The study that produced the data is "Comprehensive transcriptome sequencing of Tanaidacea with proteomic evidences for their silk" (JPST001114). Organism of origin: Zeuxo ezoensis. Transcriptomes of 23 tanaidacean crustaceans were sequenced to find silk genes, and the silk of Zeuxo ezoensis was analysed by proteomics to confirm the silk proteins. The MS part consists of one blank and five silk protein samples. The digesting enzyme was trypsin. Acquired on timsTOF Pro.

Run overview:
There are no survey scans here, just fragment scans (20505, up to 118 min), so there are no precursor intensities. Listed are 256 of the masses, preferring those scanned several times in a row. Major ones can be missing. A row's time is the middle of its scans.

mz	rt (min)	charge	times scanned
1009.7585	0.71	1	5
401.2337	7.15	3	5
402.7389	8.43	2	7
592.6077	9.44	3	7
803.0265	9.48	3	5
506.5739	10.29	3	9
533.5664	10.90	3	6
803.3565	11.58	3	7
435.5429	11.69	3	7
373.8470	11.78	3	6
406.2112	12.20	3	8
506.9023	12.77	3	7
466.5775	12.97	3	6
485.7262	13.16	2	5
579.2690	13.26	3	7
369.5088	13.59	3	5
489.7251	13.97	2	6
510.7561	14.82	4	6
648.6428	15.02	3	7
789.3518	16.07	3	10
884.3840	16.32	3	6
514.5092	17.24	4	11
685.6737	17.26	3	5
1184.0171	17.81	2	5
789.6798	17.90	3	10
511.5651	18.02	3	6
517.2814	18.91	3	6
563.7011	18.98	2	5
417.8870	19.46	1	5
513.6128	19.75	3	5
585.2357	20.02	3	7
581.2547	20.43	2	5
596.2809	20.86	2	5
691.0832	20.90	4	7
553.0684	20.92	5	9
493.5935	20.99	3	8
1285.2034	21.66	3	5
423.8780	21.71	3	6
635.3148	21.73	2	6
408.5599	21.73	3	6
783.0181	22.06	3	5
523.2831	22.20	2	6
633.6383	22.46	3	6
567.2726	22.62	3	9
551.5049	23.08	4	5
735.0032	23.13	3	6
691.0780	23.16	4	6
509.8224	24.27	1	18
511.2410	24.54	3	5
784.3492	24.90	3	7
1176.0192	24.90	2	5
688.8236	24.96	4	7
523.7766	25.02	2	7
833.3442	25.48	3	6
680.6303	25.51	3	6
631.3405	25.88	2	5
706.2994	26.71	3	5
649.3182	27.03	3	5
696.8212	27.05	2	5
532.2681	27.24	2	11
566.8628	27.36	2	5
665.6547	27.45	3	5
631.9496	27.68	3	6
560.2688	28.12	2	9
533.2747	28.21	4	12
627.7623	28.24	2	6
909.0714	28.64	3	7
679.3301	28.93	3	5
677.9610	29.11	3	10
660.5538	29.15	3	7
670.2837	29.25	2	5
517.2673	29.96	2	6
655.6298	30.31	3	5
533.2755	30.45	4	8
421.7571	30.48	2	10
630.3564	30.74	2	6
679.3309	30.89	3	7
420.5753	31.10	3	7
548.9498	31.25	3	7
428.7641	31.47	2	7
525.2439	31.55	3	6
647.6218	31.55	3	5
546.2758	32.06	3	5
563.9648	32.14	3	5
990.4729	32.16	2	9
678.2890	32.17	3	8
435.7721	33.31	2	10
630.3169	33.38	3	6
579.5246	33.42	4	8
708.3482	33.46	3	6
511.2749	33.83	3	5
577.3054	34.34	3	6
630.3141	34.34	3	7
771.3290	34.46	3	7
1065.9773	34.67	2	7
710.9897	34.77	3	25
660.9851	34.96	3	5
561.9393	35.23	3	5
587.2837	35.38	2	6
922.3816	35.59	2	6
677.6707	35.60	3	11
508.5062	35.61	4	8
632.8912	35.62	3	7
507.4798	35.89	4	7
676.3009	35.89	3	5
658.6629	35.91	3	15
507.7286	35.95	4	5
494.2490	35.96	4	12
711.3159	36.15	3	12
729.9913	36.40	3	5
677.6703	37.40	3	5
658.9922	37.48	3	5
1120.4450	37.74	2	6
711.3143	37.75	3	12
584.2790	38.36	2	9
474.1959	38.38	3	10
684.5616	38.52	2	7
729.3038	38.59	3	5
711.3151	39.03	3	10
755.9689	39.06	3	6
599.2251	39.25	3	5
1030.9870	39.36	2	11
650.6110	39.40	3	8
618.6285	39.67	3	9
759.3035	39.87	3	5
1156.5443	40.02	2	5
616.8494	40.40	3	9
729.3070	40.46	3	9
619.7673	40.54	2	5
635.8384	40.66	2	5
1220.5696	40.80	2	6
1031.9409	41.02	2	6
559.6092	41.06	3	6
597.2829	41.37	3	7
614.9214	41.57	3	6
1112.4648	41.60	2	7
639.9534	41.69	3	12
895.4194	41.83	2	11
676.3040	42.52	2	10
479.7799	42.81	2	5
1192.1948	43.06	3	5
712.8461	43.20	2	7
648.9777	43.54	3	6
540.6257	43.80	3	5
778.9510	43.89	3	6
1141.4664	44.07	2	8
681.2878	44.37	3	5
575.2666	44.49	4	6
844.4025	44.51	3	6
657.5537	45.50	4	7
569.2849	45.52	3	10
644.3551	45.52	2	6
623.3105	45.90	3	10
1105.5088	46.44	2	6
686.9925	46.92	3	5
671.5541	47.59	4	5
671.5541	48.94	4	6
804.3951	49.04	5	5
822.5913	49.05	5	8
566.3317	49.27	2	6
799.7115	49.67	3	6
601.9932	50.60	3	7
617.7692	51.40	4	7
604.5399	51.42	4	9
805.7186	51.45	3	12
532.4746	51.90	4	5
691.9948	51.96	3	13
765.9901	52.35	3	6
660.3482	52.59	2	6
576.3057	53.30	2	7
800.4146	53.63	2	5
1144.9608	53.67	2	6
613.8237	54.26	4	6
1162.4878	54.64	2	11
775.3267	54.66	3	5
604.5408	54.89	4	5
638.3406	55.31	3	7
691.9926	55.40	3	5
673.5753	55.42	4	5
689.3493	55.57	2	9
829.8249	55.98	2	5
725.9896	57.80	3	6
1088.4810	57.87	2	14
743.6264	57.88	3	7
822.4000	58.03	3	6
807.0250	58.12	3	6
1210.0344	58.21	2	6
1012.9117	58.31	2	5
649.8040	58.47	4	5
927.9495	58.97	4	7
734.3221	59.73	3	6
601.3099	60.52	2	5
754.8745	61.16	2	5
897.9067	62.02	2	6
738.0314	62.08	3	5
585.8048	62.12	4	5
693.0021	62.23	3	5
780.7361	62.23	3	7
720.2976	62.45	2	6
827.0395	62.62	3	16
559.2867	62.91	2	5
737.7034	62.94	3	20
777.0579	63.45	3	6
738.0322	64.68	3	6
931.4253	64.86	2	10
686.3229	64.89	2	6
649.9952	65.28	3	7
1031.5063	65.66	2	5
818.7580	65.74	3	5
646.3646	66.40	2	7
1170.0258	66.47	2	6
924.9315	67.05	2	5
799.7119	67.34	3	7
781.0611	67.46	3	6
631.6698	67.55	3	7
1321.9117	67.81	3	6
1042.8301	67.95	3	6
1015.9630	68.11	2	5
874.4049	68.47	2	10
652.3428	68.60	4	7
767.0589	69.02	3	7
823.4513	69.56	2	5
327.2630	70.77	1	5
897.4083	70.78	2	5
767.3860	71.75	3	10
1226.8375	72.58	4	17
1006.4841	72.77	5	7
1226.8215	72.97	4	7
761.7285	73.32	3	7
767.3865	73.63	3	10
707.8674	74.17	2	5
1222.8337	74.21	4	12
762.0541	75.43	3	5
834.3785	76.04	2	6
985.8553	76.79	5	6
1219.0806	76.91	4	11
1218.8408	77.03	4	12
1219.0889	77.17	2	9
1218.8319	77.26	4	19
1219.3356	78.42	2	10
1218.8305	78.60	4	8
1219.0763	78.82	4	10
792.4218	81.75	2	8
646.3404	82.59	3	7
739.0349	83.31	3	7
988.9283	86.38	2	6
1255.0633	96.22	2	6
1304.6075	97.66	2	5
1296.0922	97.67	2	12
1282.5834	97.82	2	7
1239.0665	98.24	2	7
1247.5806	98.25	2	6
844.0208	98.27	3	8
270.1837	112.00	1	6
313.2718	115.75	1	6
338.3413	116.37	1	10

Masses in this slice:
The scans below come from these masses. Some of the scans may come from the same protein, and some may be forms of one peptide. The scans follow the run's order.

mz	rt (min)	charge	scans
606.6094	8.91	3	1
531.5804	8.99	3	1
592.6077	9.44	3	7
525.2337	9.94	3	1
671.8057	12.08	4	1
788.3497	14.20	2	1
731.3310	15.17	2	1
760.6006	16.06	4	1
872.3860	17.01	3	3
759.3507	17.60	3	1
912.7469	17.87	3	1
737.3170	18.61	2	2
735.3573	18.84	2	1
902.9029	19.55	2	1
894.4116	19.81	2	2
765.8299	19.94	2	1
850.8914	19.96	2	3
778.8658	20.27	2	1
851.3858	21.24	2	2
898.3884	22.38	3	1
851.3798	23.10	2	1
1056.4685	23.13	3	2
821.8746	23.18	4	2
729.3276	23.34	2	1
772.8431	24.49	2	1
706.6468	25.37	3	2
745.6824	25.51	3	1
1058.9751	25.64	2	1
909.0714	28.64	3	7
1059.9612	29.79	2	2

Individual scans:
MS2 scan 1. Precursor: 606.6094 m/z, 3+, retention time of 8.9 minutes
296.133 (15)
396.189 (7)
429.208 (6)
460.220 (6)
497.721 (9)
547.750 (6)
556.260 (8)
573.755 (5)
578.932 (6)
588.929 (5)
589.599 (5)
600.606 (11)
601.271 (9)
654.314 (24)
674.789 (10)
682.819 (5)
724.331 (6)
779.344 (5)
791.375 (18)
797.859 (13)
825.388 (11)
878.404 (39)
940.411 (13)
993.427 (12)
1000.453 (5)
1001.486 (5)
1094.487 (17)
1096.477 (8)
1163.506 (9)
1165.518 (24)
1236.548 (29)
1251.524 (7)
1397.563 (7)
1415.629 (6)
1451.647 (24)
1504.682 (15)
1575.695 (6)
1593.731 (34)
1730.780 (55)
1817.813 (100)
Assigned peaks: b3 (296.13), y7^2+ (396.19), y10^2+ (547.75), b12-H2O^2+ (573.76), precursor-H2O^3+ (600.61), y6 (654.31), y13^2+ (682.82), b8 (724.33), y7 (791.38), b9 (825.39), y8 (878.40), b10 (940.41), y9 (993.43), y10 (1094.49), y11 (1165.52), y12 (1236.55), b13 (1251.52), y14 (1451.65), y15-H2O (1504.68), y16-H2O (1575.70), y16 (1593.73), y17 (1730.78), precursor (1817.81)
Candidate: SHAASQAATN[+0.9840]SHSASFSR
Est. probability: 0.99
Protein: Fibroin 2A (A0A8K1SRZ6, Zeuxo ezoensis)

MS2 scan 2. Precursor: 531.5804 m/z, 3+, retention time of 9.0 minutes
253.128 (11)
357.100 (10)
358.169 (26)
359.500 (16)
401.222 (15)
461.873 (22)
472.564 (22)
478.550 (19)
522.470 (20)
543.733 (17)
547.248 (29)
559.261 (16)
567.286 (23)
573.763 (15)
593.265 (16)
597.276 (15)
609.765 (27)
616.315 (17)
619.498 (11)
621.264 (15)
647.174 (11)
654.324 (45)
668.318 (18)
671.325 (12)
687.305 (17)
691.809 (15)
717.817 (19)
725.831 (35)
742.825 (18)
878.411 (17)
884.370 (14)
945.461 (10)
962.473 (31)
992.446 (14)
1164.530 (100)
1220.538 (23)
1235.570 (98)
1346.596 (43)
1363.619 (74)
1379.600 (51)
Assigned peaks: b4 (358.17), y10^2+ (547.25), y5 (567.29), y11-H2O^2+ (573.76), y12-NH3^2+ (609.77), y6 (654.32), y14^2+ (725.83), y8 (878.41), y9 (992.45), y11 (1164.53), y12 (1235.57), y13-NH3 (1346.60), y13 (1363.62)
Candidate: AASQAATNSHSASFSR
Est. probability: 0.99
Protein: Fibroin 2A (A0A8K1SRZ6, Zeuxo ezoensis)

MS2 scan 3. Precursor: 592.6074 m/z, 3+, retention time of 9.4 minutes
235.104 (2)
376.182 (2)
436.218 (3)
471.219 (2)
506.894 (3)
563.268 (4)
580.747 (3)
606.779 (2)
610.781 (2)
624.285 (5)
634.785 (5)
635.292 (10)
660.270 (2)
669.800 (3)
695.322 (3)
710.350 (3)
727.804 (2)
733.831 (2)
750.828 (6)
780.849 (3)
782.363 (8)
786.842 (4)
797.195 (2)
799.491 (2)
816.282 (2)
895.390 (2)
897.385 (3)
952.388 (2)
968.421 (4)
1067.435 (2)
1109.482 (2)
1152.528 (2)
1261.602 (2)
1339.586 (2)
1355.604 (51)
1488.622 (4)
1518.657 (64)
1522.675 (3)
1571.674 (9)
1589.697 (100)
Assigned peaks: int. AY (235.10), y4 (436.22), y15^3+ (506.89), y6 (624.29), y13^2+ (634.79), y14-NH3^2+ (669.80), y7 (695.32), y15-H2O^2+ (750.83), y8 (782.36), y16-NH3^2+ (786.84), y9 (897.39), y10 (968.42), b12 (1152.53), y14 (1355.60), y15 (1518.66), y16-H2O (1571.67), y16 (1589.70)
Candidate: SVAYSGSRADSATSSSSR
Est. probability: 0.99
Protein: Fibroin 2A (A0A8K1SRZ6, Zeuxo ezoensis)

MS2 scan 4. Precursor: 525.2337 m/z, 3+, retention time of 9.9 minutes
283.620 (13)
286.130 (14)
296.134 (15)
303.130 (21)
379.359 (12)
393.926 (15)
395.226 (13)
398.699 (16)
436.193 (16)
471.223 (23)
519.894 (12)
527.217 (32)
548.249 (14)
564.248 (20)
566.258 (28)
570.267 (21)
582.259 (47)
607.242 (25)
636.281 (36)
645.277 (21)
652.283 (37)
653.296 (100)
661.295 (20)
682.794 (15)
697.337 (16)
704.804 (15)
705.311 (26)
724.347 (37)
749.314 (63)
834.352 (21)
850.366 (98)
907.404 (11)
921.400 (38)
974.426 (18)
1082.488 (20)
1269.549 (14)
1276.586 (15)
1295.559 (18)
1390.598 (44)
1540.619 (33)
Relative to scan 1, the neutral mass is about 244.13 Da lighter. Shared peaks include that scan's b3. Moved by the same mass: that scan's y9 to 749.31 (y7 here), y10 to 850.37 (y8 here), y11 to 921.40 (y9 here).
Assigned peaks: b3 (296.13), int. TNS (303.13), b5-H2O (436.19), y5 (548.25), b6-H2O (564.25), b6 (582.26), b14-H2O^2+ (652.28), b7 (653.30), b14^2+ (661.30), b15^2+ (704.80), b15^2+ 13C (705.31), y7 (749.31), y8 (850.37), y9 (921.40), y10-H2O (974.43), b15-H2O (1390.60)
Candidate: SHAASQAATNSHSASF
Est. probability: 0.99
Protein: Fibroin 2A (A0A8K1SRZ6, Zeuxo ezoensis)

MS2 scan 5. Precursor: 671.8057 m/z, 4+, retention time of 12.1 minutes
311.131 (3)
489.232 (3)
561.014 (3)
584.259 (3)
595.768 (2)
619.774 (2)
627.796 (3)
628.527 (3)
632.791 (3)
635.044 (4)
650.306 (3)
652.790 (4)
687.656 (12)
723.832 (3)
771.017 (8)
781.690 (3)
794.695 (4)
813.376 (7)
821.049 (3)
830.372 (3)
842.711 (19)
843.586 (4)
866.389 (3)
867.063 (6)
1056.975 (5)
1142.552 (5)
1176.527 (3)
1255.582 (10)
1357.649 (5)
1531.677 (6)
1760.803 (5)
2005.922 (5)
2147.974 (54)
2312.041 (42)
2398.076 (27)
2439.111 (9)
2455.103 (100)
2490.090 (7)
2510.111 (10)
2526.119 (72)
Assigned peaks: y21^3+ (687.66), y23^3+ (771.02), y17^2+ (830.37), y26^3+ (842.71), y27^3+ (866.39), y11 (1142.55), b25^2+ (1176.53), b27^2+ (1255.58), y13 (1357.65), y15 (1531.68), y18 (1760.80), y22 (2147.97), y24 (2398.08), y25 (2455.10), b27 (2510.11), y26 (2526.12)
Candidate: SAAGSYSGSRTGASSNTSSSSRAYAASR
Est. probability: 0.90
Protein: Fibroin 2A (A0A8K1SRZ6, Zeuxo ezoensis)

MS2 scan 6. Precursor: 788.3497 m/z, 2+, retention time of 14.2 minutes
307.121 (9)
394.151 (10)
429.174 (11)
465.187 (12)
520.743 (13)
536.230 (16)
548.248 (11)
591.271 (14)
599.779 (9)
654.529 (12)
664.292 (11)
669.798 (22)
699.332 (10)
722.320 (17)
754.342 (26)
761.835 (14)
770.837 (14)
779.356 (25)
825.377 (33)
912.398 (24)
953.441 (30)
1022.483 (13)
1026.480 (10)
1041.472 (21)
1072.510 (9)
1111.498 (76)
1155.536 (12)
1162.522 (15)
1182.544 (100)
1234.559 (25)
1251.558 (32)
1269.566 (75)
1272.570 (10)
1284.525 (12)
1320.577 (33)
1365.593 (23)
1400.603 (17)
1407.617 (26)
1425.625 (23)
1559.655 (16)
Assigned peaks: y3 (307.12), y4 (394.15), y5 (465.19), b12^2+ (520.74), y6 (536.23), y7 (664.29), b16-H2O^2+ (669.80), b17^2+ (722.32), b9 (754.34), precursor-H2O^2+ (779.36), b10 (825.38), b11 (912.40), b13 (1111.50), b14 (1182.54), b15-H2O (1251.56), b15 (1269.57), y16-NH3 (1400.60), b17-H2O (1425.63)
Candidate: SASASAAHAASQAASSSN
Est. probability: 0.90
Protein: Fibroin 2A (A0A8K1SRZ6, Zeuxo ezoensis)

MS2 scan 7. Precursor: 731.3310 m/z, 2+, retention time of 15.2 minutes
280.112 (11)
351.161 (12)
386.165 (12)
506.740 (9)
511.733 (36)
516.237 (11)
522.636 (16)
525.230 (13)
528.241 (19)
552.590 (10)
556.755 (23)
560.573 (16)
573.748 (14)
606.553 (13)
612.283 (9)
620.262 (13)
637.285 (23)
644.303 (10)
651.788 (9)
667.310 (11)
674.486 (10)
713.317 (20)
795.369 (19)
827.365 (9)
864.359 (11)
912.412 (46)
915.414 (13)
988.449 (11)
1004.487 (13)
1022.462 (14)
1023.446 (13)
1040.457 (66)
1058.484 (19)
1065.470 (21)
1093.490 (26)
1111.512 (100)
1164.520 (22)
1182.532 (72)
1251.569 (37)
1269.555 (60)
Compared with scan 6, the neutral mass is about 114.04 Da lighter. Shared peaks include that scan's b11, b13, b14 and b15. Moved by the same mass: scan 6's y4 to 280.11 (y3 here).
Assigned peaks: y3 (280.11), b5-H2O (386.17), b12-H2O^2+ (511.73), b7-H2O (528.24), y7-NH3 (620.26), y7 (637.29), b11 (912.41), b12-H2O (1022.46), b12-NH3 (1023.45), b12 (1040.46), y12 (1058.48), b13-H2O (1093.49), b13 (1111.51), b14-H2O (1164.52), b14 (1182.53), b15-H2O (1251.57), b15 (1269.56)
Candidate: SASASAAHAASQAASSS
Est. probability: 0.80
Protein: Fibroin 2A (A0A8K1SRZ6, Zeuxo ezoensis), if the peptide is right

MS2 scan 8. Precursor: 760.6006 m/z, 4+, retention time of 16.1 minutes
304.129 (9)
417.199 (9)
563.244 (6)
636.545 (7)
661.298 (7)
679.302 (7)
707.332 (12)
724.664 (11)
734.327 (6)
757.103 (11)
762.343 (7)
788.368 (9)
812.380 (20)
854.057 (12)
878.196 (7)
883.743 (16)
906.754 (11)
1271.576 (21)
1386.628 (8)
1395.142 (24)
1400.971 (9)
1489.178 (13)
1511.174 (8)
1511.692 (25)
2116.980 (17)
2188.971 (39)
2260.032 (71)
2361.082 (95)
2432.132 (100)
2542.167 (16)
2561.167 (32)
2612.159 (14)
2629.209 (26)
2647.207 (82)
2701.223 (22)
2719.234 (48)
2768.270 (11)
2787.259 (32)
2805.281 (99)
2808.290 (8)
Assigned peaks: b3-H2O (304.13), b7-H2O (661.30), b7 (679.30), b8-H2O (762.34), y27^3+ (854.06), y29^3+ (906.75), y27-H2O^2+ (1271.58), y24 (2260.03), y25 (2361.08), y26 (2432.13), y27-H2O (2542.17), y28-H2O (2629.21), y28 (2647.21), y29-NH3 (2701.22), y30-H2O (2787.26), y30 (2805.28)
Candidate: AYSASQATAASNAASSSRSTSGSRASSSSTSR
Est. probability: 0.90
Protein: Fibroin 2A (A0A8K1SRZ6, Zeuxo ezoensis)

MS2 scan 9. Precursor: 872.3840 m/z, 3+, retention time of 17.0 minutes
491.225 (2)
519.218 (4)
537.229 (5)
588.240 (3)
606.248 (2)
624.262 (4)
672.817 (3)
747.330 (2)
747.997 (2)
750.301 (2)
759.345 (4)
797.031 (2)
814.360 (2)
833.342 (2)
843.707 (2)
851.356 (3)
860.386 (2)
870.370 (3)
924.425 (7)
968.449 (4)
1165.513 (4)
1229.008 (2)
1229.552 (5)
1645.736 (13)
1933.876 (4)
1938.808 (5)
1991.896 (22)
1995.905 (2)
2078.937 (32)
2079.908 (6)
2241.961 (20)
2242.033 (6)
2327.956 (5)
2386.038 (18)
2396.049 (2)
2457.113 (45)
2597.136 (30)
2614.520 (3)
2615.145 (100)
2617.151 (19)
Assigned peaks: b6-H2O (519.22), b6 (537.23), b7-H2O (606.25), b7 (624.26), b9-H2O (750.30), y15^2+ (759.35), y17-H2O^2+ (814.36), b10-H2O (851.36), y19^2+ (924.43), y17 (1645.74), y21 (1991.90), y22 (2078.94), y23 (2241.96), y25 (2386.04), y26 (2457.11), precursor (2615.15)
Candidate: SAAGSYSGSTTGASSNTSSSSRAYGASR
Est. probability: 0.90
Protein: Fibroin 2A (A0A8K1SRZ6, Zeuxo ezoensis)

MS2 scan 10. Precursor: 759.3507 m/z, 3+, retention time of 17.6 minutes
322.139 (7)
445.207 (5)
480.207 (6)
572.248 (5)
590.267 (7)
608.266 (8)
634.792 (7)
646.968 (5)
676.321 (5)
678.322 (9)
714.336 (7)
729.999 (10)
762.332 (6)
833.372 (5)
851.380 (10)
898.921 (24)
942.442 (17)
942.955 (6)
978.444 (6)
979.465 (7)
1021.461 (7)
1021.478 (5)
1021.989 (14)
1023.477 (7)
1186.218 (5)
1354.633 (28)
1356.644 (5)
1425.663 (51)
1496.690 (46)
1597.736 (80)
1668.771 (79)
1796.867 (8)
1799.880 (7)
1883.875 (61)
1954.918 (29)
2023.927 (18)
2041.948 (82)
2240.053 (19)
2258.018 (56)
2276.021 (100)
Compared with scan 8, the neutral mass is about 763.34 Da lighter. Shifted by that mass: scan 8's y24 to 1496.69 (y16 here), y25 to 1597.74 (y17 here), y26 to 1668.77 (y18 here), y28 to 1883.88 (y20 here), y30 to 2041.95 (y22 here).
Assigned peaks: b3 (322.14), b5 (480.21), b6 (608.27), b8-H2O (762.33), b9-H2O (833.37), b9 (851.38), y19^2+ (898.92), y20^2+ (942.44), y22^2+ (1021.48), y14 (1354.63), y15 (1425.66), y16 (1496.69), y17 (1597.74), y18 (1668.77), y19 (1796.87), y20 (1883.88), y21 (1954.92), y22-H2O (2023.93), y22 (2041.95)
Candidate: AYSASQATAASNAASSSRSTSGSR
Est. probability: 0.90
Protein: Fibroin 2A (A0A8K1SRZ6, Zeuxo ezoensis)

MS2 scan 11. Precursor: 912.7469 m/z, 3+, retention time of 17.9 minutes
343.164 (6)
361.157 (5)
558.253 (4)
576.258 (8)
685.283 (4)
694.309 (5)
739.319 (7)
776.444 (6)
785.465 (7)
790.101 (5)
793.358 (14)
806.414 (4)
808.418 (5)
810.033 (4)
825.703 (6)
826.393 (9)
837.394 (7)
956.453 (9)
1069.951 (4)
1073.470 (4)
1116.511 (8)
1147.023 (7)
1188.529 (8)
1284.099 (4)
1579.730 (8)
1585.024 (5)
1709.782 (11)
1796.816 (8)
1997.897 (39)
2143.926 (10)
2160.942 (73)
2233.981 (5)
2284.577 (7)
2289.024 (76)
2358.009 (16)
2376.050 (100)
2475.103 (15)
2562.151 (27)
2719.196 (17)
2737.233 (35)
Assigned peaks: b4-H2O (343.16), b7-H2O (558.25), b7 (576.26), b8 (739.32), y22^2+ (1116.51), y24^2+ (1188.53), y17 (1709.78), y18 (1796.82), y20 (1997.90), y21-NH3 (2143.93), y21 (2160.94), y23 (2289.02), y24-H2O (2358.01), y24 (2376.05), y25 (2475.10), y26 (2562.15)
Candidate: SSSVSGAYSNSEGNAASQSQATTRSSSK
Est. probability: 0.90
Protein: Fibroin 2A (A0A8K1SRZ6, Zeuxo ezoensis)

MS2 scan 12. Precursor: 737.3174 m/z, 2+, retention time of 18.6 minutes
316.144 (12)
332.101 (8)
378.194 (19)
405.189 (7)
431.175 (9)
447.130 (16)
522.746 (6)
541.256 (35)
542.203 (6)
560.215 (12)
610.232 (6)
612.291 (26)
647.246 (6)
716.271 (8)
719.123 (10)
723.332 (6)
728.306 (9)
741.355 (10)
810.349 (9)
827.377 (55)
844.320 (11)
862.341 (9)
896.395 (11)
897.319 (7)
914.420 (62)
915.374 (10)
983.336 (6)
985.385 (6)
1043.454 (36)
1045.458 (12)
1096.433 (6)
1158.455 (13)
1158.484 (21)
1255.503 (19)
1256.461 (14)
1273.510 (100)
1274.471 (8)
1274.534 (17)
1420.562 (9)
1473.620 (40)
Assigned peaks: b3 (316.14), y4 (378.19), y8-H2O^2+ (405.19), b4 (431.18), int. DDES (447.13), y5 (541.26), b5-H2O (542.20), b5 (560.22), y6 (612.29), b6 (647.25), b7-H2O (716.27), y7-NH3 (723.33), precursor-H2O^2+ (728.31), y8-NH3 (810.35), y8 (827.38), b8-H2O (844.32), b8 (862.34), y9-H2O (896.40), y9 (914.42), b9-H2O (915.37), y10 (1043.45), b10 (1096.43), y11 (1158.48), y12-H2O (1255.50), y12-NH3 (1256.46), y12 (1273.51), precursor (1473.62)
Candidate: SIDDESSQAYSSGK
Est. probability: 0.99
Protein: Fibroin 2A (A0A8K1SRZ6, Zeuxo ezoensis)

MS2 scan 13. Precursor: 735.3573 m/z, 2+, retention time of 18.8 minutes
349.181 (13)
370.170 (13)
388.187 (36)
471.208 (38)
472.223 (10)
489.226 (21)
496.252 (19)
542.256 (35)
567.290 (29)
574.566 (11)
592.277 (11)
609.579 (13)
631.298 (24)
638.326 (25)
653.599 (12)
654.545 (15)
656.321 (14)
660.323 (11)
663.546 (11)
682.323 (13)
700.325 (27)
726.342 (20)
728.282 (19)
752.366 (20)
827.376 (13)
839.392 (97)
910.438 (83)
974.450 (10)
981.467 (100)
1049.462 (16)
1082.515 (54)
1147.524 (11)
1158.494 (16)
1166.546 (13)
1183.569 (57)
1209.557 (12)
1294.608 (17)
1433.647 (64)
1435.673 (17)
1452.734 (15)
Assigned peaks: y3 (349.18), b4-H2O (370.17), b4 (388.19), b5 (489.23), y4 (496.25), b6-H2O (542.26), y5 (567.29), y12^2+ (592.28), b7 (631.30), y6 (638.33), y13^2+ (656.32), b8-H2O (700.33), precursor-H2O^2+ (726.34), y7 (752.37), y8 (839.39), y9 (910.44), b11 (974.45), y10 (981.47), y11 (1082.52), y12-NH3 (1166.55), y12 (1183.57), y13-NH3 (1294.61)
Candidate: ASQTTAASNAAFSSR
Est. probability: 0.99
Protein: Fibroin 2A (A0A8K1SRZ6, Zeuxo ezoensis)

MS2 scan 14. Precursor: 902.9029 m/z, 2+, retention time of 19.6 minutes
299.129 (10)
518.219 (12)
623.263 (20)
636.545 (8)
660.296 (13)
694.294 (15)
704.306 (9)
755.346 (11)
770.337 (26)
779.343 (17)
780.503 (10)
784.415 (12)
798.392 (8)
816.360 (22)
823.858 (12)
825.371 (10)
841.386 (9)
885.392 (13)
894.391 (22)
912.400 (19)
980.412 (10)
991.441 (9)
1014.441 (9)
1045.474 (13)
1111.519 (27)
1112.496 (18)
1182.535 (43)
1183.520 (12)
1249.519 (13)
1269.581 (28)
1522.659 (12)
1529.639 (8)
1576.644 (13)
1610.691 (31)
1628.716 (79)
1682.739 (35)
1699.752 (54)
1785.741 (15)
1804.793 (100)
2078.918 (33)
Compared with scan 6, the neutral mass is about 229.11 Da heavier. Shared peaks include that scan's b10, b11, b13, b14 and b15. Shifted by that mass: scan 6's y4 to 623.26 (y7 here), y5 to 694.29 (y8 here).
Assigned peaks: b4-H2O (299.13), y6-H2O (518.22), y7 (623.26), y8 (694.29), b18-H2O^2+ (770.34), b18^2+ (779.34), y19^2+ (823.86), b10 (825.37), b20-H2O^2+ (841.39), precursor-NH3^2+ (894.39), b11 (912.40), y11 (980.41), b13 (1111.52), b14 (1182.54), b15 (1269.58), b19-H2O (1610.69), b19 (1628.72), b20-NH3 (1682.74), b20 (1699.75), precursor (1804.79)
Candidate: SASASAAHAASQAASSSNAAS
Est. probability: 0.90
Protein: Fibroin 2A (A0A8K1SRZ6, Zeuxo ezoensis)

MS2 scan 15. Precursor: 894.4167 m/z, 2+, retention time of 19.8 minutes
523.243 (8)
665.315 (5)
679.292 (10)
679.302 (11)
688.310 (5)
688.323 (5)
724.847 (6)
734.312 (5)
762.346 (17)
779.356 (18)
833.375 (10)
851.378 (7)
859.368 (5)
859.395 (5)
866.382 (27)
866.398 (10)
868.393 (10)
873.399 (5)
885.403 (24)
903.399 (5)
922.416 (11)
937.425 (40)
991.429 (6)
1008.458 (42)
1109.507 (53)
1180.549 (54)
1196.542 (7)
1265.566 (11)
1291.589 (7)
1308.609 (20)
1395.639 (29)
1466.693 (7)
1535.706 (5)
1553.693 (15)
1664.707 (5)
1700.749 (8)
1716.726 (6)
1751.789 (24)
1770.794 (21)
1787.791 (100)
Relative to scan 10, this peptide measures about 488.21 Da lighter. The peaks in common include that scan's b9. Shifted by that mass: scan 10's y16 to 1008.46 (y11 here), y17 to 1109.51 (y12 here), y18 to 1180.55 (y13 here), y20 to 1395.64 (y15 here), y21 to 1466.69 (y16 here).
Assigned peaks: y5 (523.24), y7 (665.32), b7 (679.30), y16-H2O^2+ (724.85), b8-H2O (762.35), y8 (779.36), b9-H2O (833.38), b9 (851.38), y9 (866.40), precursor-H2O^2+ (885.40), b10 (922.42), y10 (937.43), b11-H2O (991.43), y11 (1008.46), y12 (1109.51), y13 (1180.55), b14 (1265.57), y14-NH3 (1291.59), y14 (1308.61), y15 (1395.64), y16 (1466.69), y17-H2O (1535.71), y17 (1553.69), precursor (1787.79)
Candidate: AYSASQATAASNAASSSRS
Est. probability: 0.99
Protein: Fibroin 2A (A0A8K1SRZ6, Zeuxo ezoensis)

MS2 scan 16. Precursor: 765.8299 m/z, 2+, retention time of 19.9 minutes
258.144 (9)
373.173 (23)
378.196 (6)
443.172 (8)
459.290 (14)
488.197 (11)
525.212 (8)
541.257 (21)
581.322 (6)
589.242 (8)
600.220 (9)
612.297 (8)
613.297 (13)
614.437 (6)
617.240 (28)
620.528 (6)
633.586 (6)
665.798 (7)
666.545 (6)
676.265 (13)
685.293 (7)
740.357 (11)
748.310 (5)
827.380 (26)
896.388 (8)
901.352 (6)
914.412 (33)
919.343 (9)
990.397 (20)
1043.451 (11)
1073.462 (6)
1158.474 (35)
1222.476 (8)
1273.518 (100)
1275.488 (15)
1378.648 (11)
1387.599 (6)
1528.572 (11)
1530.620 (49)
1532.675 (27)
Compared with scan 12, the neutral mass is about 57.02 Da heavier. Recurring here: scan 12's y4, y5, y6, y8, y9, y10, y11 and y12. Moved by the same mass: that scan's b3 to 373.17, b4 to 488.20, b5 to 617.24.
Assigned peaks: b2 (258.14), b3 (373.17), y4 (378.20), b4 (488.20), y5 (541.26), a5 (589.24), y6 (612.30), b5 (617.24), y13-NH3^2+ (685.29), y7 (740.36), y8 (827.38), b8-H2O (901.35), y9 (914.41), b9 (990.40), y10 (1043.45), y11 (1158.47), b11-H2O (1222.48), y12 (1273.52)
Candidate: [+57.0215]-SIDDESSQAYSSGK
Est. probability: 0.60
Protein: Fibroin 2A (A0A8K1SRZ6, Zeuxo ezoensis), if the peptide is right

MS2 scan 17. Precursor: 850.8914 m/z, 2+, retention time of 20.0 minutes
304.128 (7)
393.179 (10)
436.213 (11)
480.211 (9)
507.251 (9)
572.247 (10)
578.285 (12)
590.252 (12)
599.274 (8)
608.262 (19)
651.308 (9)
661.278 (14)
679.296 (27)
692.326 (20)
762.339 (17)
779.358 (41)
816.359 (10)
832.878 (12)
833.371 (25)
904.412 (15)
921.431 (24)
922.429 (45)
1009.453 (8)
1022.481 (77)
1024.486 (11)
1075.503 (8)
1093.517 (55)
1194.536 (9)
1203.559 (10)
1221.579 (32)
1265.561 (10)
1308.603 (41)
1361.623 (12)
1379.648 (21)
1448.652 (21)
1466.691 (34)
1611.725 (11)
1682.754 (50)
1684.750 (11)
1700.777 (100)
Against scan 15, the neutral mass is about 87.05 Da lighter. Recurring here: that scan's b7, b10 and b14. Shifted by that mass: that scan's y9 to 779.36 (y8 here), y13 to 1093.52 (y12 here), y14 to 1221.58 (y13 here), y15 to 1308.60 (y14 here), y16 to 1379.65 (y15 here).
Assigned peaks: b3-H2O (304.13), b4 (393.18), y4 (436.21), b5 (480.21), y5 (507.25), y6 (578.29), b6-H2O (590.25), b6 (608.26), a7 (651.31), b7-H2O (661.28), b7 (679.30), y7 (692.33), b8-H2O (762.34), y8 (779.36), b9-H2O (833.37), b10-H2O (904.41), y10 (921.43), b10 (922.43), b11 (1009.45), y11 (1022.48), y12-H2O (1075.50), y12 (1093.52), b13 (1194.54), y13-H2O (1203.56), y13 (1221.58), b14 (1265.56), y14 (1308.60), y15-H2O (1361.62), y15 (1379.65), y16-H2O (1448.65), y16 (1466.69), y17-H2O (1611.73), precursor (1700.78)
Candidate: AYSASQATAASNAASSSR
Est. probability: 0.99
Protein: Fibroin 2A (A0A8K1SRZ6, Zeuxo ezoensis)

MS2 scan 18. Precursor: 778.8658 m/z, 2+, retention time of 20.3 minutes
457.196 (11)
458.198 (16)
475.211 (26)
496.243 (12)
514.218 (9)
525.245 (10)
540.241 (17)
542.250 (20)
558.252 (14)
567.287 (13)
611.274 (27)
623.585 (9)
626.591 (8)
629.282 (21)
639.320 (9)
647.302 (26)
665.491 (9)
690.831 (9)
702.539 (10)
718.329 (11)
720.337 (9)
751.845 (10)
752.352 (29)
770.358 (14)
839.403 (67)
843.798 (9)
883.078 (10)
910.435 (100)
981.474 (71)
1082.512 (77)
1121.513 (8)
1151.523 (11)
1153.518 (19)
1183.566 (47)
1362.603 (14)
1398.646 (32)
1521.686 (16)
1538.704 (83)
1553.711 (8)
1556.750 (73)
Compared with scan 13, the neutral mass is about 87.02 Da heavier. Shared peaks include that scan's y4, y5, y8, y9, y10, y11 and y12. Moved by the same mass: scan 13's b4 to 475.21 (b5 here), b7 to 718.33 (b8 here).
Assigned peaks: b5-H2O (457.20), b5 (475.21), y4 (496.24), b6-H2O (558.25), y5 (567.29), b7-H2O (629.28), b7 (647.30), y14-H2O^2+ (690.83), b8 (718.33), precursor-NH3^2+ (770.36), y8 (839.40), y9 (910.44), y10 (981.47), y11 (1082.51), y12 (1183.57), y14 (1398.65)
Candidate: SASQTTAASNAAFSSR
Est. probability: 0.99
Protein: Fibroin 2A (A0A8K1SRZ6, Zeuxo ezoensis)

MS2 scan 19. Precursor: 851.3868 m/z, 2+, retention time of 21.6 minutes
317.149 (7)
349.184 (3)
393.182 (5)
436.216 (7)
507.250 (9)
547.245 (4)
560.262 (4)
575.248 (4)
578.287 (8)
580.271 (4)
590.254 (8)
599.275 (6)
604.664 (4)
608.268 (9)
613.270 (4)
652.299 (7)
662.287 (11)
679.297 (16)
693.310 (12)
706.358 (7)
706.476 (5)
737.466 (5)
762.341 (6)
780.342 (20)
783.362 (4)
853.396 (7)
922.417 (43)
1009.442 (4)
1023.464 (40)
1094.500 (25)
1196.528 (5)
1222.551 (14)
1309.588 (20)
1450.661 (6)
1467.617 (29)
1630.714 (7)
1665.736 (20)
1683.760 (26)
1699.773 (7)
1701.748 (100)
Compared with scan 17, this peptide measures about 0.99 Da heavier. Shared peaks include scan 17's b4, b6, b7, b10, b11, y4, y5 and y6. Shifted by that mass: that scan's y7 to 693.31, y11 to 1023.46, y12 to 1094.50, y13 to 1222.55, y14 to 1309.59.
Assigned peaks: y3 (349.18), b4 (393.18), y4 (436.22), y5 (507.25), y6 (578.29), a6 (580.27), b6-H2O (590.25), b6 (608.27), b7-NH3 (662.29), b7 (679.30), y7 (693.31), b8-H2O (762.34), b8 (780.34), b10 (922.42), b11 (1009.44), y11 (1023.46), y12 (1094.50), y13 (1222.55), y14 (1309.59), y16-NH3 (1450.66), y17 (1630.71), precursor (1701.75)
Candidate: AYSASQATAASN[+0.9840]AASSSR
Est. probability: 0.99
Protein: Fibroin 2A (A0A8K1SRZ6, Zeuxo ezoensis)

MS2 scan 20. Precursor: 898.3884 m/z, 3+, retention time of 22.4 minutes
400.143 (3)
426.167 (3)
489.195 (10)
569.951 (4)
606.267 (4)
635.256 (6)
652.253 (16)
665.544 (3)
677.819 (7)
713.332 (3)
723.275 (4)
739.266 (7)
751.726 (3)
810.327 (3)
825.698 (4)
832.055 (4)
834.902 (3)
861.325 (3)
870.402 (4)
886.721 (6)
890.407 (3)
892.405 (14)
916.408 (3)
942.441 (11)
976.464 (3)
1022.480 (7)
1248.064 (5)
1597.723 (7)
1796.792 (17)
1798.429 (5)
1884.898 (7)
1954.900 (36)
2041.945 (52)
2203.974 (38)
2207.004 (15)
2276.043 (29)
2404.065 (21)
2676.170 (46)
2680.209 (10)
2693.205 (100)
Against scan 10, this peptide measures about 417.11 Da heavier. Shared peaks include that scan's y17, y20^2+, y21 and y22.
Assigned peaks: b4-H2O (400.14), b5 (489.20), b6 (652.25), y14^2+ (677.82), y15^2+ (713.33), b8 (810.33), y18^2+ (834.90), y19-NH3^2+ (890.41), precursor-H2O^3+ (892.41), y20^2+ (942.44), y17 (1597.72), y21 (1954.90), y22 (2041.95), y24 (2276.04), precursor (2693.21)
Candidate: SNSEAYSASQATAASNAASSSRSTSGSR
Est. probability: 0.90
Protein: Fibroin 2A (A0A8K1SRZ6, Zeuxo ezoensis)

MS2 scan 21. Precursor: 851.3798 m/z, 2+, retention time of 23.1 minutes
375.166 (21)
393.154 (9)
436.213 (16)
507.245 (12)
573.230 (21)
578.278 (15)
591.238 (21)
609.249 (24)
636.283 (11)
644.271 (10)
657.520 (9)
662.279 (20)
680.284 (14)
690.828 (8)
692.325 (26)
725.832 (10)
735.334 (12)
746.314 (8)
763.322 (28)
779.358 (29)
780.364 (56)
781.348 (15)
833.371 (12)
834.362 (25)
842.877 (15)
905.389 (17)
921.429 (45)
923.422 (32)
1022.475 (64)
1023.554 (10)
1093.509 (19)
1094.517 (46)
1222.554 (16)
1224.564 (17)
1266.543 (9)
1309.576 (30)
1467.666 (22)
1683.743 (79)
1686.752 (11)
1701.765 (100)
Same precursor as scan 19. A modification may sit on another residue here, which would move the fragments between the two sites. Shared peaks include that scan's y4, y5, y6, y13 and y14.
Assigned peaks: b4-H2O (375.17), y4 (436.21), y5 (507.25), y6 (578.28), b6-H2O (591.24), b6 (609.25), b7-H2O (662.28), b7 (680.28), y15^2+ (690.83), y7 (692.33), y16-NH3^2+ (725.83), b8-H2O (763.32), y8 (779.36), b8 (781.35), y9-NH3 (833.37), b9-H2O (834.36), precursor-NH3^2+ (842.88), b10-H2O (905.39), y10 (921.43), b10 (923.42), y11 (1022.48), y12 (1093.51), y13 (1222.55), b14 (1266.54), y14 (1309.58), y16 (1467.67)
Candidate: AYSASQ[+0.9840]ATAASNAASSSR
Est. probability: 0.99
Protein: Fibroin 2A (A0A8K1SRZ6, Zeuxo ezoensis)

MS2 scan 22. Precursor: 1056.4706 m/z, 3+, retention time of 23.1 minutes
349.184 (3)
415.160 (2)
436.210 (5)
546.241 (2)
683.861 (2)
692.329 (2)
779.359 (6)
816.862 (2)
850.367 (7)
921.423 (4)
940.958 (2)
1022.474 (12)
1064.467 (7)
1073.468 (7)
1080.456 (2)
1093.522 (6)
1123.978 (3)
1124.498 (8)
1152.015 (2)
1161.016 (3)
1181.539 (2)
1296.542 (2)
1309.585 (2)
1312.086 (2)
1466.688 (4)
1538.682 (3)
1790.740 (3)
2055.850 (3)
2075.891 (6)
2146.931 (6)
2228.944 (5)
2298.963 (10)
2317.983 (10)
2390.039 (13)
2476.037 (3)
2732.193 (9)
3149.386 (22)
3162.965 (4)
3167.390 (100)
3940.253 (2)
Compared with scan 17, the neutral mass is about 1466.62 Da heavier. The peaks in common include that scan's y4, y7, y8, y10, y11, y12 and y16. Shifted by that mass: that scan's b11 to 2476.04 (b27 here), b14 to 2732.19 (b30 here).
Assigned peaks: y3 (349.18), y4 (436.21), b7 (546.24), y7 (692.33), y8 (779.36), y10 (921.42), y11 (1022.47), b23-H2O^2+ (1064.47), b23^2+ (1073.47), y12 (1093.52), b24^2+ (1123.98), y16 (1466.69), b17 (1538.68), b24-H2O (2228.94), b25 (2317.98), b27 (2476.04), b30 (2732.19), precursor (3167.39)
Candidate: AASTSGASSSSRSNSEAYSASQATAASNAASSSR
Est. probability: 0.90
Protein: Fibroin 2A (A0A8K1SRZ6, Zeuxo ezoensis)

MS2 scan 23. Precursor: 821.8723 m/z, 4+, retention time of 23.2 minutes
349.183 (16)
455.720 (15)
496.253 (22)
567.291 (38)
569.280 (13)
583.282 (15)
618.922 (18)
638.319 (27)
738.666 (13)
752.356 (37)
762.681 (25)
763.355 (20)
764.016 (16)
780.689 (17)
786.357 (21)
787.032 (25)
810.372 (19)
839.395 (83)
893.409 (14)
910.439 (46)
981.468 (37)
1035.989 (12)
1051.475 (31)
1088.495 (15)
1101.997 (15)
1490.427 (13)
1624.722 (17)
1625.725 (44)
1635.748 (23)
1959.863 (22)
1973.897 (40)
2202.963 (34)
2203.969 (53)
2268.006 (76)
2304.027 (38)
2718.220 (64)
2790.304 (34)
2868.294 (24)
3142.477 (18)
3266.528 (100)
Relative to scan 18, the neutral mass is about 1727.74 Da heavier. Shared peaks include scan 18's y4, y5, y8, y9 and y10. Moved by the same mass: scan 18's b5 to 2202.96 (b23 here).
Assigned peaks: y3 (349.18), y9^2+ (455.72), y4 (496.25), y5 (567.29), y12-H2O^2+ (583.28), y6 (638.32), y7 (752.36), y32^4+ (786.36), y8 (839.40), y9-NH3 (893.41), y9 (910.44), y10 (981.47), b22^2+ (1051.48), b23^2+ (1102.00), b21 (1973.90), b23 (2202.96), b23 13C (2203.97), b24 (2304.03), b29 (2718.22), y32 (3142.48)
Candidate: AASTSGASSSSRSNSRAYSASQTTAASNAAFSSR
Est. probability: 0.90
Protein: Fibroin 2A (A0A8K1SRZ6, Zeuxo ezoensis)

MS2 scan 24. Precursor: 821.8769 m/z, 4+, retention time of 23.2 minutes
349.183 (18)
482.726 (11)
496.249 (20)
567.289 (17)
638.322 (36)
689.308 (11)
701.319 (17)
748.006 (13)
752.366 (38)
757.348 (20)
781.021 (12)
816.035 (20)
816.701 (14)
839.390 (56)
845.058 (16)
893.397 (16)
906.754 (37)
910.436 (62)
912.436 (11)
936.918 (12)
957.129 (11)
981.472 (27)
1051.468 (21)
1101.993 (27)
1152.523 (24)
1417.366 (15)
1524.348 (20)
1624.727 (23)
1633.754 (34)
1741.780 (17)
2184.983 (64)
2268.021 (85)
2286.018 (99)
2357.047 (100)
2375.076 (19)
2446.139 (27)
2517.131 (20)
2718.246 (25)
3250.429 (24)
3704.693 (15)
The same precursor as scan 23 and at about the same time. Recurring here: that scan's y3, y4, y5, y6, y7, y8, y9 and y10.
Assigned peaks: y3 (349.18), y10-NH3^2+ (482.73), y4 (496.25), y5 (567.29), y6 (638.32), b22^3+ (701.32), y7 (752.37), b26^3+ (816.04), y8 (839.39), b27^3+ (845.06), y9-NH3 (893.40), b29^3+ (906.75), y9 (910.44), y10 (981.47), b22^2+ (1051.47), b23^2+ (1101.99), b24^2+ (1152.52), b23-H2O (2184.98), b24-H2O (2286.02), b25-H2O (2357.05), b25 (2375.08), b26 (2446.14), b29 (2718.25)
Candidate: AASTSGASSSSRSNSRAYSASQTTAASNAAFSSR
Est. probability: 0.90
Protein: Fibroin 2A (A0A8K1SRZ6, Zeuxo ezoensis)

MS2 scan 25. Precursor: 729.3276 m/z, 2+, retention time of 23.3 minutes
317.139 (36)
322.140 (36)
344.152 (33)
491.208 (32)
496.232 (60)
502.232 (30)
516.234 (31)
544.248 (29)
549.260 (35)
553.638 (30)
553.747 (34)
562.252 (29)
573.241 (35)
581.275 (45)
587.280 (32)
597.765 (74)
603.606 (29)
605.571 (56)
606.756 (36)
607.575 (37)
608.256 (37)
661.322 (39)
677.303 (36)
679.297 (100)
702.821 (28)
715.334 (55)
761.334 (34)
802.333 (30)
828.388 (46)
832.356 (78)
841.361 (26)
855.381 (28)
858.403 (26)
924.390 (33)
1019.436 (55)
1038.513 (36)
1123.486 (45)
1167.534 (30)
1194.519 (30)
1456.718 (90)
Against scan 17, this peptide measures about 243.13 Da lighter. Recurring here: that scan's b6, b7 and b13.
Assigned peaks: y4-H2O (317.14), b3 (322.14), b6 (608.26), b7 (679.30), y9-H2O (761.33), y10-H2O (832.36), b12 (1123.49), b13 (1194.52)
Candidate: AYSASQATAASNAASS
Est. probability: 0.85
Protein: Fibroin 2A (A0A8K1SRZ6, Zeuxo ezoensis)

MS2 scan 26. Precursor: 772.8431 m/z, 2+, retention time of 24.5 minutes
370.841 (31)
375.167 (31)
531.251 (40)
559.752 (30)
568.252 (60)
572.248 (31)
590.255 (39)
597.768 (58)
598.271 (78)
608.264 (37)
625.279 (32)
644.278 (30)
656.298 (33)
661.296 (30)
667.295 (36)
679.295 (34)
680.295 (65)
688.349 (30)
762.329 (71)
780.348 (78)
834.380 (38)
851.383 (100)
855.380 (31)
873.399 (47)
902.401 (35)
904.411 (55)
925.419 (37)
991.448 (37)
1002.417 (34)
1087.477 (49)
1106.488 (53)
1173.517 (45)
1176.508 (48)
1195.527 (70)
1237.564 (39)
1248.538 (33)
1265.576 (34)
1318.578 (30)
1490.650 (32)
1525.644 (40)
Compared with scan 17, the neutral mass is about 156.10 Da lighter. The peaks in common include that scan's b6, b7 and b14.
Assigned peaks: b4-H2O (375.17), b6-H2O (590.26), b6 (608.26), b7-H2O (661.30), b7 (679.30), b8-H2O (762.33), b8 (780.35), b9 (851.38), b10-H2O (904.41), b11-H2O (991.45), b13-H2O (1176.51), b14-NH3 (1248.54), b14 (1265.58)
Candidate: AYSASQATAASNAASSS
Est. probability: 0.90
Protein: Fibroin 2A (A0A8K1SRZ6, Zeuxo ezoensis)

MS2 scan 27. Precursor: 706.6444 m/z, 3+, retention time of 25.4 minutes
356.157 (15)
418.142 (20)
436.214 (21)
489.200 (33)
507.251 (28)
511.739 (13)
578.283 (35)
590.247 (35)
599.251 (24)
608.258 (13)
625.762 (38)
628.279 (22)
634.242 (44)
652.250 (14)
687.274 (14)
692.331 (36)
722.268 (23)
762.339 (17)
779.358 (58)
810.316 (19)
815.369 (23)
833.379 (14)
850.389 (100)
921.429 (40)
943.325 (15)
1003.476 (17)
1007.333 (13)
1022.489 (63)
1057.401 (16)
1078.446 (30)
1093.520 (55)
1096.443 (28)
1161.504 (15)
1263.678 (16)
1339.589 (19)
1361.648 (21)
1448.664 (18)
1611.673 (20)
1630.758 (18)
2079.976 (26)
Against scan 17, this peptide measures about 417.14 Da heavier. The peaks in common include scan 17's y4, y5, y6, y7, y8, y10, y11 and y12. Moved by the same mass: that scan's b4 to 810.32 (b8 here), b7 to 1096.44 (b11 here), b10 to 1339.59 (b14 here), b13 to 1611.67 (b17 here).
Assigned peaks: y4 (436.21), b5 (489.20), y5 (507.25), y11^2+ (511.74), y6 (578.28), b6-H2O (634.24), b6 (652.25), y7 (692.33), b7-NH3 (722.27), y8-NH3 (762.34), y8 (779.36), b8 (810.32), y17^2+ (815.37), y9-NH3 (833.38), y9 (850.39), y10 (921.43), y11 (1022.49), b11-H2O (1078.45), y12 (1093.52), b11 (1096.44), b14 (1339.59), y15-H2O (1361.65), y16-H2O (1448.66), b17 (1611.67)
Candidate: SNSEAYSASQATAASNAASSSR
Est. probability: 0.99
Protein: Fibroin 2A (A0A8K1SRZ6, Zeuxo ezoensis)

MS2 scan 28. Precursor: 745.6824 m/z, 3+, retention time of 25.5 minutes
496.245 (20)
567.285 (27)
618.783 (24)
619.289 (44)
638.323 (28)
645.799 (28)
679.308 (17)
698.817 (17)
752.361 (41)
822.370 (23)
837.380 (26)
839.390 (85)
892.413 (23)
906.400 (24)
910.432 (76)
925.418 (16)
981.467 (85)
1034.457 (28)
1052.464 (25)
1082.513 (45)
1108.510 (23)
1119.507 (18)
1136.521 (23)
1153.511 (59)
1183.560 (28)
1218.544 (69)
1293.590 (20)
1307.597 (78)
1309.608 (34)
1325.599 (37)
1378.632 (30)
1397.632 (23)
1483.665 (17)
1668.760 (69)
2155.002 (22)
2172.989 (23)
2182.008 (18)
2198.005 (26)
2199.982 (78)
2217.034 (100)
Compared with scan 18, this peptide measures about 678.31 Da heavier. Shared peaks include that scan's y4, y5, y8, y9, y10, y11 and y12. Shifted by that mass: that scan's b5 to 1153.51 (b11 here), b7 to 1325.60 (b13 here).
Assigned peaks: y4 (496.25), y5 (567.29), b12-H2O^2+ (618.78), y6 (638.32), b6 (679.31), b14^2+ (698.82), y7 (752.36), y8-NH3 (822.37), b8 (837.38), y8 (839.39), y9-H2O (892.41), b9-H2O (906.40), y9 (910.43), y10 (981.47), b10-H2O (1034.46), b10 (1052.46), y11 (1082.51), b11 (1153.51), y12 (1183.56), y13-H2O (1293.59), b13-H2O (1307.60), b13 (1325.60), b14-H2O (1378.63), b15 (1483.67), b17 (1668.76)
Candidate: SNSRAYSASQTTAASNAAFSSR
Est. probability: 0.99
Protein: Fibroin 2A (A0A8K1SRZ6, Zeuxo ezoensis)

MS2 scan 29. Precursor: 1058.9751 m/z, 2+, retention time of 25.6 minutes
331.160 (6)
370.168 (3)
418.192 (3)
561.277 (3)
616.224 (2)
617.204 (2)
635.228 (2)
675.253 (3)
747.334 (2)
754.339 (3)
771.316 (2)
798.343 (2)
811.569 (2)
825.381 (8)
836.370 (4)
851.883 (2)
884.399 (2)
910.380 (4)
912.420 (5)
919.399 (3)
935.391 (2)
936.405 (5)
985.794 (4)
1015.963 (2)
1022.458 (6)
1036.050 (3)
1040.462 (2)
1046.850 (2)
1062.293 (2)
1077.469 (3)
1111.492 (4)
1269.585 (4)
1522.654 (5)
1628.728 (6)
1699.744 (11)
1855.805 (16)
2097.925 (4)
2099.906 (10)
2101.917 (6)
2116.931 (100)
Against scan 14, the neutral mass is about 312.14 Da heavier. The peaks in common include scan 14's b10, b11, b15, b19 and b20. Moved by the same mass: scan 14's y7 to 935.39 (y11 here).
Assigned peaks: y4 (331.16), y5 (418.19), b9 (754.34), b10 (825.38), b11 (912.42), y11 (935.39), y22^2+ (936.41), b12-H2O (1022.46), b12 (1040.46), y13 (1077.47), b13 (1111.49), b15 (1269.59), b19 (1628.73), b20 (1699.74), b22-H2O (1855.81), precursor (2116.93)
Candidate: SASASAAHAASQAASSSNAASSPGA
Est. probability: 0.90
Protein: Fibroin 2A (A0A8K1SRZ6, Zeuxo ezoensis)

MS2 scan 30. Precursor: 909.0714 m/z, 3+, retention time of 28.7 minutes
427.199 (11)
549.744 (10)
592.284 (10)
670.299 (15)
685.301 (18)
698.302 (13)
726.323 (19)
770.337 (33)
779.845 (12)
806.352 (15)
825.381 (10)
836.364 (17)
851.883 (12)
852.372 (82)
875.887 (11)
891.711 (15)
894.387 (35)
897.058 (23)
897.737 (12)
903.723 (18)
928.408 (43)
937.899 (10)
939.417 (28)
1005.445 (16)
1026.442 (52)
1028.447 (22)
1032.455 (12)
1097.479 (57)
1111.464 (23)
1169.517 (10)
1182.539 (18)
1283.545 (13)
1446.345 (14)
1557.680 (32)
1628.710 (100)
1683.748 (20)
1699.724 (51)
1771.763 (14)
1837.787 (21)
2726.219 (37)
Relative to scan 29, the neutral mass is about 608.26 Da heavier. Shared peaks include scan 29's b10, b19 and b20. Shifted by that mass: scan 29's y4 to 939.42 (y9 here), y5 to 1026.44 (y10 here).
Assigned peaks: b16-NH3^2+ (670.30), y14^2+ (685.30), y6 (698.30), b18-H2O^2+ (770.34), b19-NH3^2+ (806.35), b10 (825.38), y8 (852.37), b11-H2O (894.39), b22-H2O^2+ (928.41), y9 (939.42), b24-H2O^2+ (1005.45), y10 (1026.44), y11 (1097.48), b14 (1182.54), b18 (1557.68), b19 (1628.71), b20 (1699.72)
Candidate: SASASAAHAASQAASSSNAASSPGAYSDSR
Est. probability: 0.90
Protein: Fibroin 2A (A0A8K1SRZ6, Zeuxo ezoensis)

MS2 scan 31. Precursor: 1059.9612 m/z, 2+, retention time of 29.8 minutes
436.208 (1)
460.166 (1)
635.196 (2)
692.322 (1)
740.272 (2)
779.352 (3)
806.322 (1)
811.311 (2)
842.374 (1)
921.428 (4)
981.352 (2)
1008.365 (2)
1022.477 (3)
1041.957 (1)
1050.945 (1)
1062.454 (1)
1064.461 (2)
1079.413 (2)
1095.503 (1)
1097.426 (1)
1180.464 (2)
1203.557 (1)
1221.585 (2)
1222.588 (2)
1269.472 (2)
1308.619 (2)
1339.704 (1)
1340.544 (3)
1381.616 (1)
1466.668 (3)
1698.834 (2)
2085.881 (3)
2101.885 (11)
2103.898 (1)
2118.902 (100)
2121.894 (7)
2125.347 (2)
Relative to scan 27, the neutral mass is about 1.00 Da heavier. Shared peaks include that scan's y4, y7, y8, y10 and y11. Moved by the same mass: scan 27's b8 to 811.31, b11 to 1097.43.
Assigned peaks: y4 (436.21), y7 (692.32), b7 (740.27), y8 (779.35), b8 (811.31), y18-NH3^2+ (842.37), y10 (921.43), b10-H2O (1008.37), y11 (1022.48), precursor-H2O^2+ (1050.95), b11-H2O (1079.41), b11 (1097.43), b12-H2O (1180.46), y13-H2O (1203.56), y13 (1221.59), y13 13C (1222.59), y14 (1308.62), b14 (1340.54), y16 (1466.67), precursor (2118.90)
Candidate: SN[+0.9840]SEAYSASQATAASNAASSSR
Est. probability: 0.80
Protein: Fibroin 2A (A0A8K1SRZ6, Zeuxo ezoensis), if the peptide is right

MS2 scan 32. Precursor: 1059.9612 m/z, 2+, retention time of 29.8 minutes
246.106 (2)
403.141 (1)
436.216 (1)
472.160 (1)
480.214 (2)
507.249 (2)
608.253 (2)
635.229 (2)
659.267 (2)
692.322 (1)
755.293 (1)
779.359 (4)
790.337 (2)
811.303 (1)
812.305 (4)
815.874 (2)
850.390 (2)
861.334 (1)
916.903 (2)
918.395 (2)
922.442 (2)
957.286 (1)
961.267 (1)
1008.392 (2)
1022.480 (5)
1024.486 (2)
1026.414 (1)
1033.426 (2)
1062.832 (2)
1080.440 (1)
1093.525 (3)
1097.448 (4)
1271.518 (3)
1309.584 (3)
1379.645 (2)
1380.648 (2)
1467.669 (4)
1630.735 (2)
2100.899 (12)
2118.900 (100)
Against scan 27, this peptide measures about 1.00 Da heavier. Shared peaks include that scan's y4, y5, y7, y8, y9, y11 and y12. Shifted by that mass, divided by the ion's charge: that scan's b11 to 1097.45, y17^2+ to 815.87.
Assigned peaks: y4 (436.22), b5-NH3 (472.16), y5 (507.25), b6-NH3 (635.23), y7 (692.32), y8 (779.36), y17^2+ (815.87), y9 (850.39), b10-H2O (1008.39), y11 (1022.48), b10 (1026.41), y12 (1093.53), b11 (1097.45), y14 (1309.58), y15 (1380.65), y16 (1467.67), y17 (1630.74)
Candidate: SNSEAYSASQ[+0.9840]ATAASNAASSSR
Est. probability: 0.60
Runners-up: SN[+0.9840]SEAYSASQATAASNAASSSR (0.20)
Protein: Fibroin 2A (A0A8K1SRZ6, Zeuxo ezoensis), if the peptide is right

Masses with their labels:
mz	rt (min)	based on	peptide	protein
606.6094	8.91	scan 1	SHAASQAATN[+0.9840]SHSASFSR	Fibroin 2A (A0A8K1SRZ6)
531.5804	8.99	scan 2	AASQAATNSHSASFSR	Fibroin 2A (A0A8K1SRZ6)
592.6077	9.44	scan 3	SVAYSGSRADSATSSSSR	Fibroin 2A (A0A8K1SRZ6)
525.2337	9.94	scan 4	SHAASQAATNSHSASF	Fibroin 2A (A0A8K1SRZ6)
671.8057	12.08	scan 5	SAAGSYSGSRTGASSNTSSSSRAYAASR	Fibroin 2A (A0A8K1SRZ6)
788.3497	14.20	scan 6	SASASAAHAASQAASSSN	Fibroin 2A (A0A8K1SRZ6)
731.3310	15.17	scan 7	SASASAAHAASQAASSS (uncertain)	Fibroin 2A (A0A8K1SRZ6), if the peptide is right
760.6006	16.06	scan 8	AYSASQATAASNAASSSRSTSGSRASSSSTSR	Fibroin 2A (A0A8K1SRZ6)
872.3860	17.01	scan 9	SAAGSYSGSTTGASSNTSSSSRAYGASR	Fibroin 2A (A0A8K1SRZ6)
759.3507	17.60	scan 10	AYSASQATAASNAASSSRSTSGSR	Fibroin 2A (A0A8K1SRZ6)
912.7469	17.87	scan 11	SSSVSGAYSNSEGNAASQSQATTRSSSK	Fibroin 2A (A0A8K1SRZ6)
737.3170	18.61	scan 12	SIDDESSQAYSSGK	Fibroin 2A (A0A8K1SRZ6)
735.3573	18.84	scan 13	ASQTTAASNAAFSSR	Fibroin 2A (A0A8K1SRZ6)
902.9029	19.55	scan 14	SASASAAHAASQAASSSNAAS	Fibroin 2A (A0A8K1SRZ6)
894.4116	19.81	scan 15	AYSASQATAASNAASSSRS	Fibroin 2A (A0A8K1SRZ6)
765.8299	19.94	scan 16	[+57.0215]-SIDDESSQAYSSGK (uncertain)	Fibroin 2A (A0A8K1SRZ6), if the peptide is right
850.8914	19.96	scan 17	AYSASQATAASNAASSSR	Fibroin 2A (A0A8K1SRZ6)
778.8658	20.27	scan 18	SASQTTAASNAAFSSR	Fibroin 2A (A0A8K1SRZ6)
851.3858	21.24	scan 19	AYSASQATAASN[+0.9840]AASSSR	Fibroin 2A (A0A8K1SRZ6)
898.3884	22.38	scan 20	SNSEAYSASQATAASNAASSSRSTSGSR	Fibroin 2A (A0A8K1SRZ6)
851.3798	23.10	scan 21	AYSASQ[+0.9840]ATAASNAASSSR	Fibroin 2A (A0A8K1SRZ6)
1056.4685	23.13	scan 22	AASTSGASSSSRSNSEAYSASQATAASNAASSSR	Fibroin 2A (A0A8K1SRZ6)
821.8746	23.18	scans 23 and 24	AASTSGASSSSRSNSRAYSASQTTAASNAAFSSR	Fibroin 2A (A0A8K1SRZ6)
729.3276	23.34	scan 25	AYSASQATAASNAASS	Fibroin 2A (A0A8K1SRZ6)
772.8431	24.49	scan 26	AYSASQATAASNAASSS	Fibroin 2A (A0A8K1SRZ6)
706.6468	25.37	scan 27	SNSEAYSASQATAASNAASSSR	Fibroin 2A (A0A8K1SRZ6)
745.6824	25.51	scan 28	SNSRAYSASQTTAASNAAFSSR	Fibroin 2A (A0A8K1SRZ6)
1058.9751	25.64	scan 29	SASASAAHAASQAASSSNAASSPGA	Fibroin 2A (A0A8K1SRZ6)
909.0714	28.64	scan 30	SASASAAHAASQAASSSNAASSPGAYSDSR	Fibroin 2A (A0A8K1SRZ6)
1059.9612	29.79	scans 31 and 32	SN[+0.9840]SEAYSASQATAASNAASSSR (uncertain)	Fibroin 2A (A0A8K1SRZ6), if the peptide is right

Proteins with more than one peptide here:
- Scans 1, 2, 3, 4, 5, 6, 8, 9, 10, 11, 12, 13, 14, 15, 17, 18, 19, 20, 21, 22, 23, 24, 25, 26, 27, 28, 29 and 30: 25 peptides of Fibroin 2A (A0A8K1SRZ6, Zeuxo ezoensis). These scans cover residues 432-449, 460-549, 634-695 and 710-785 of its 1909 residues. Scans 7, 16, 31 and 32 may belong here too.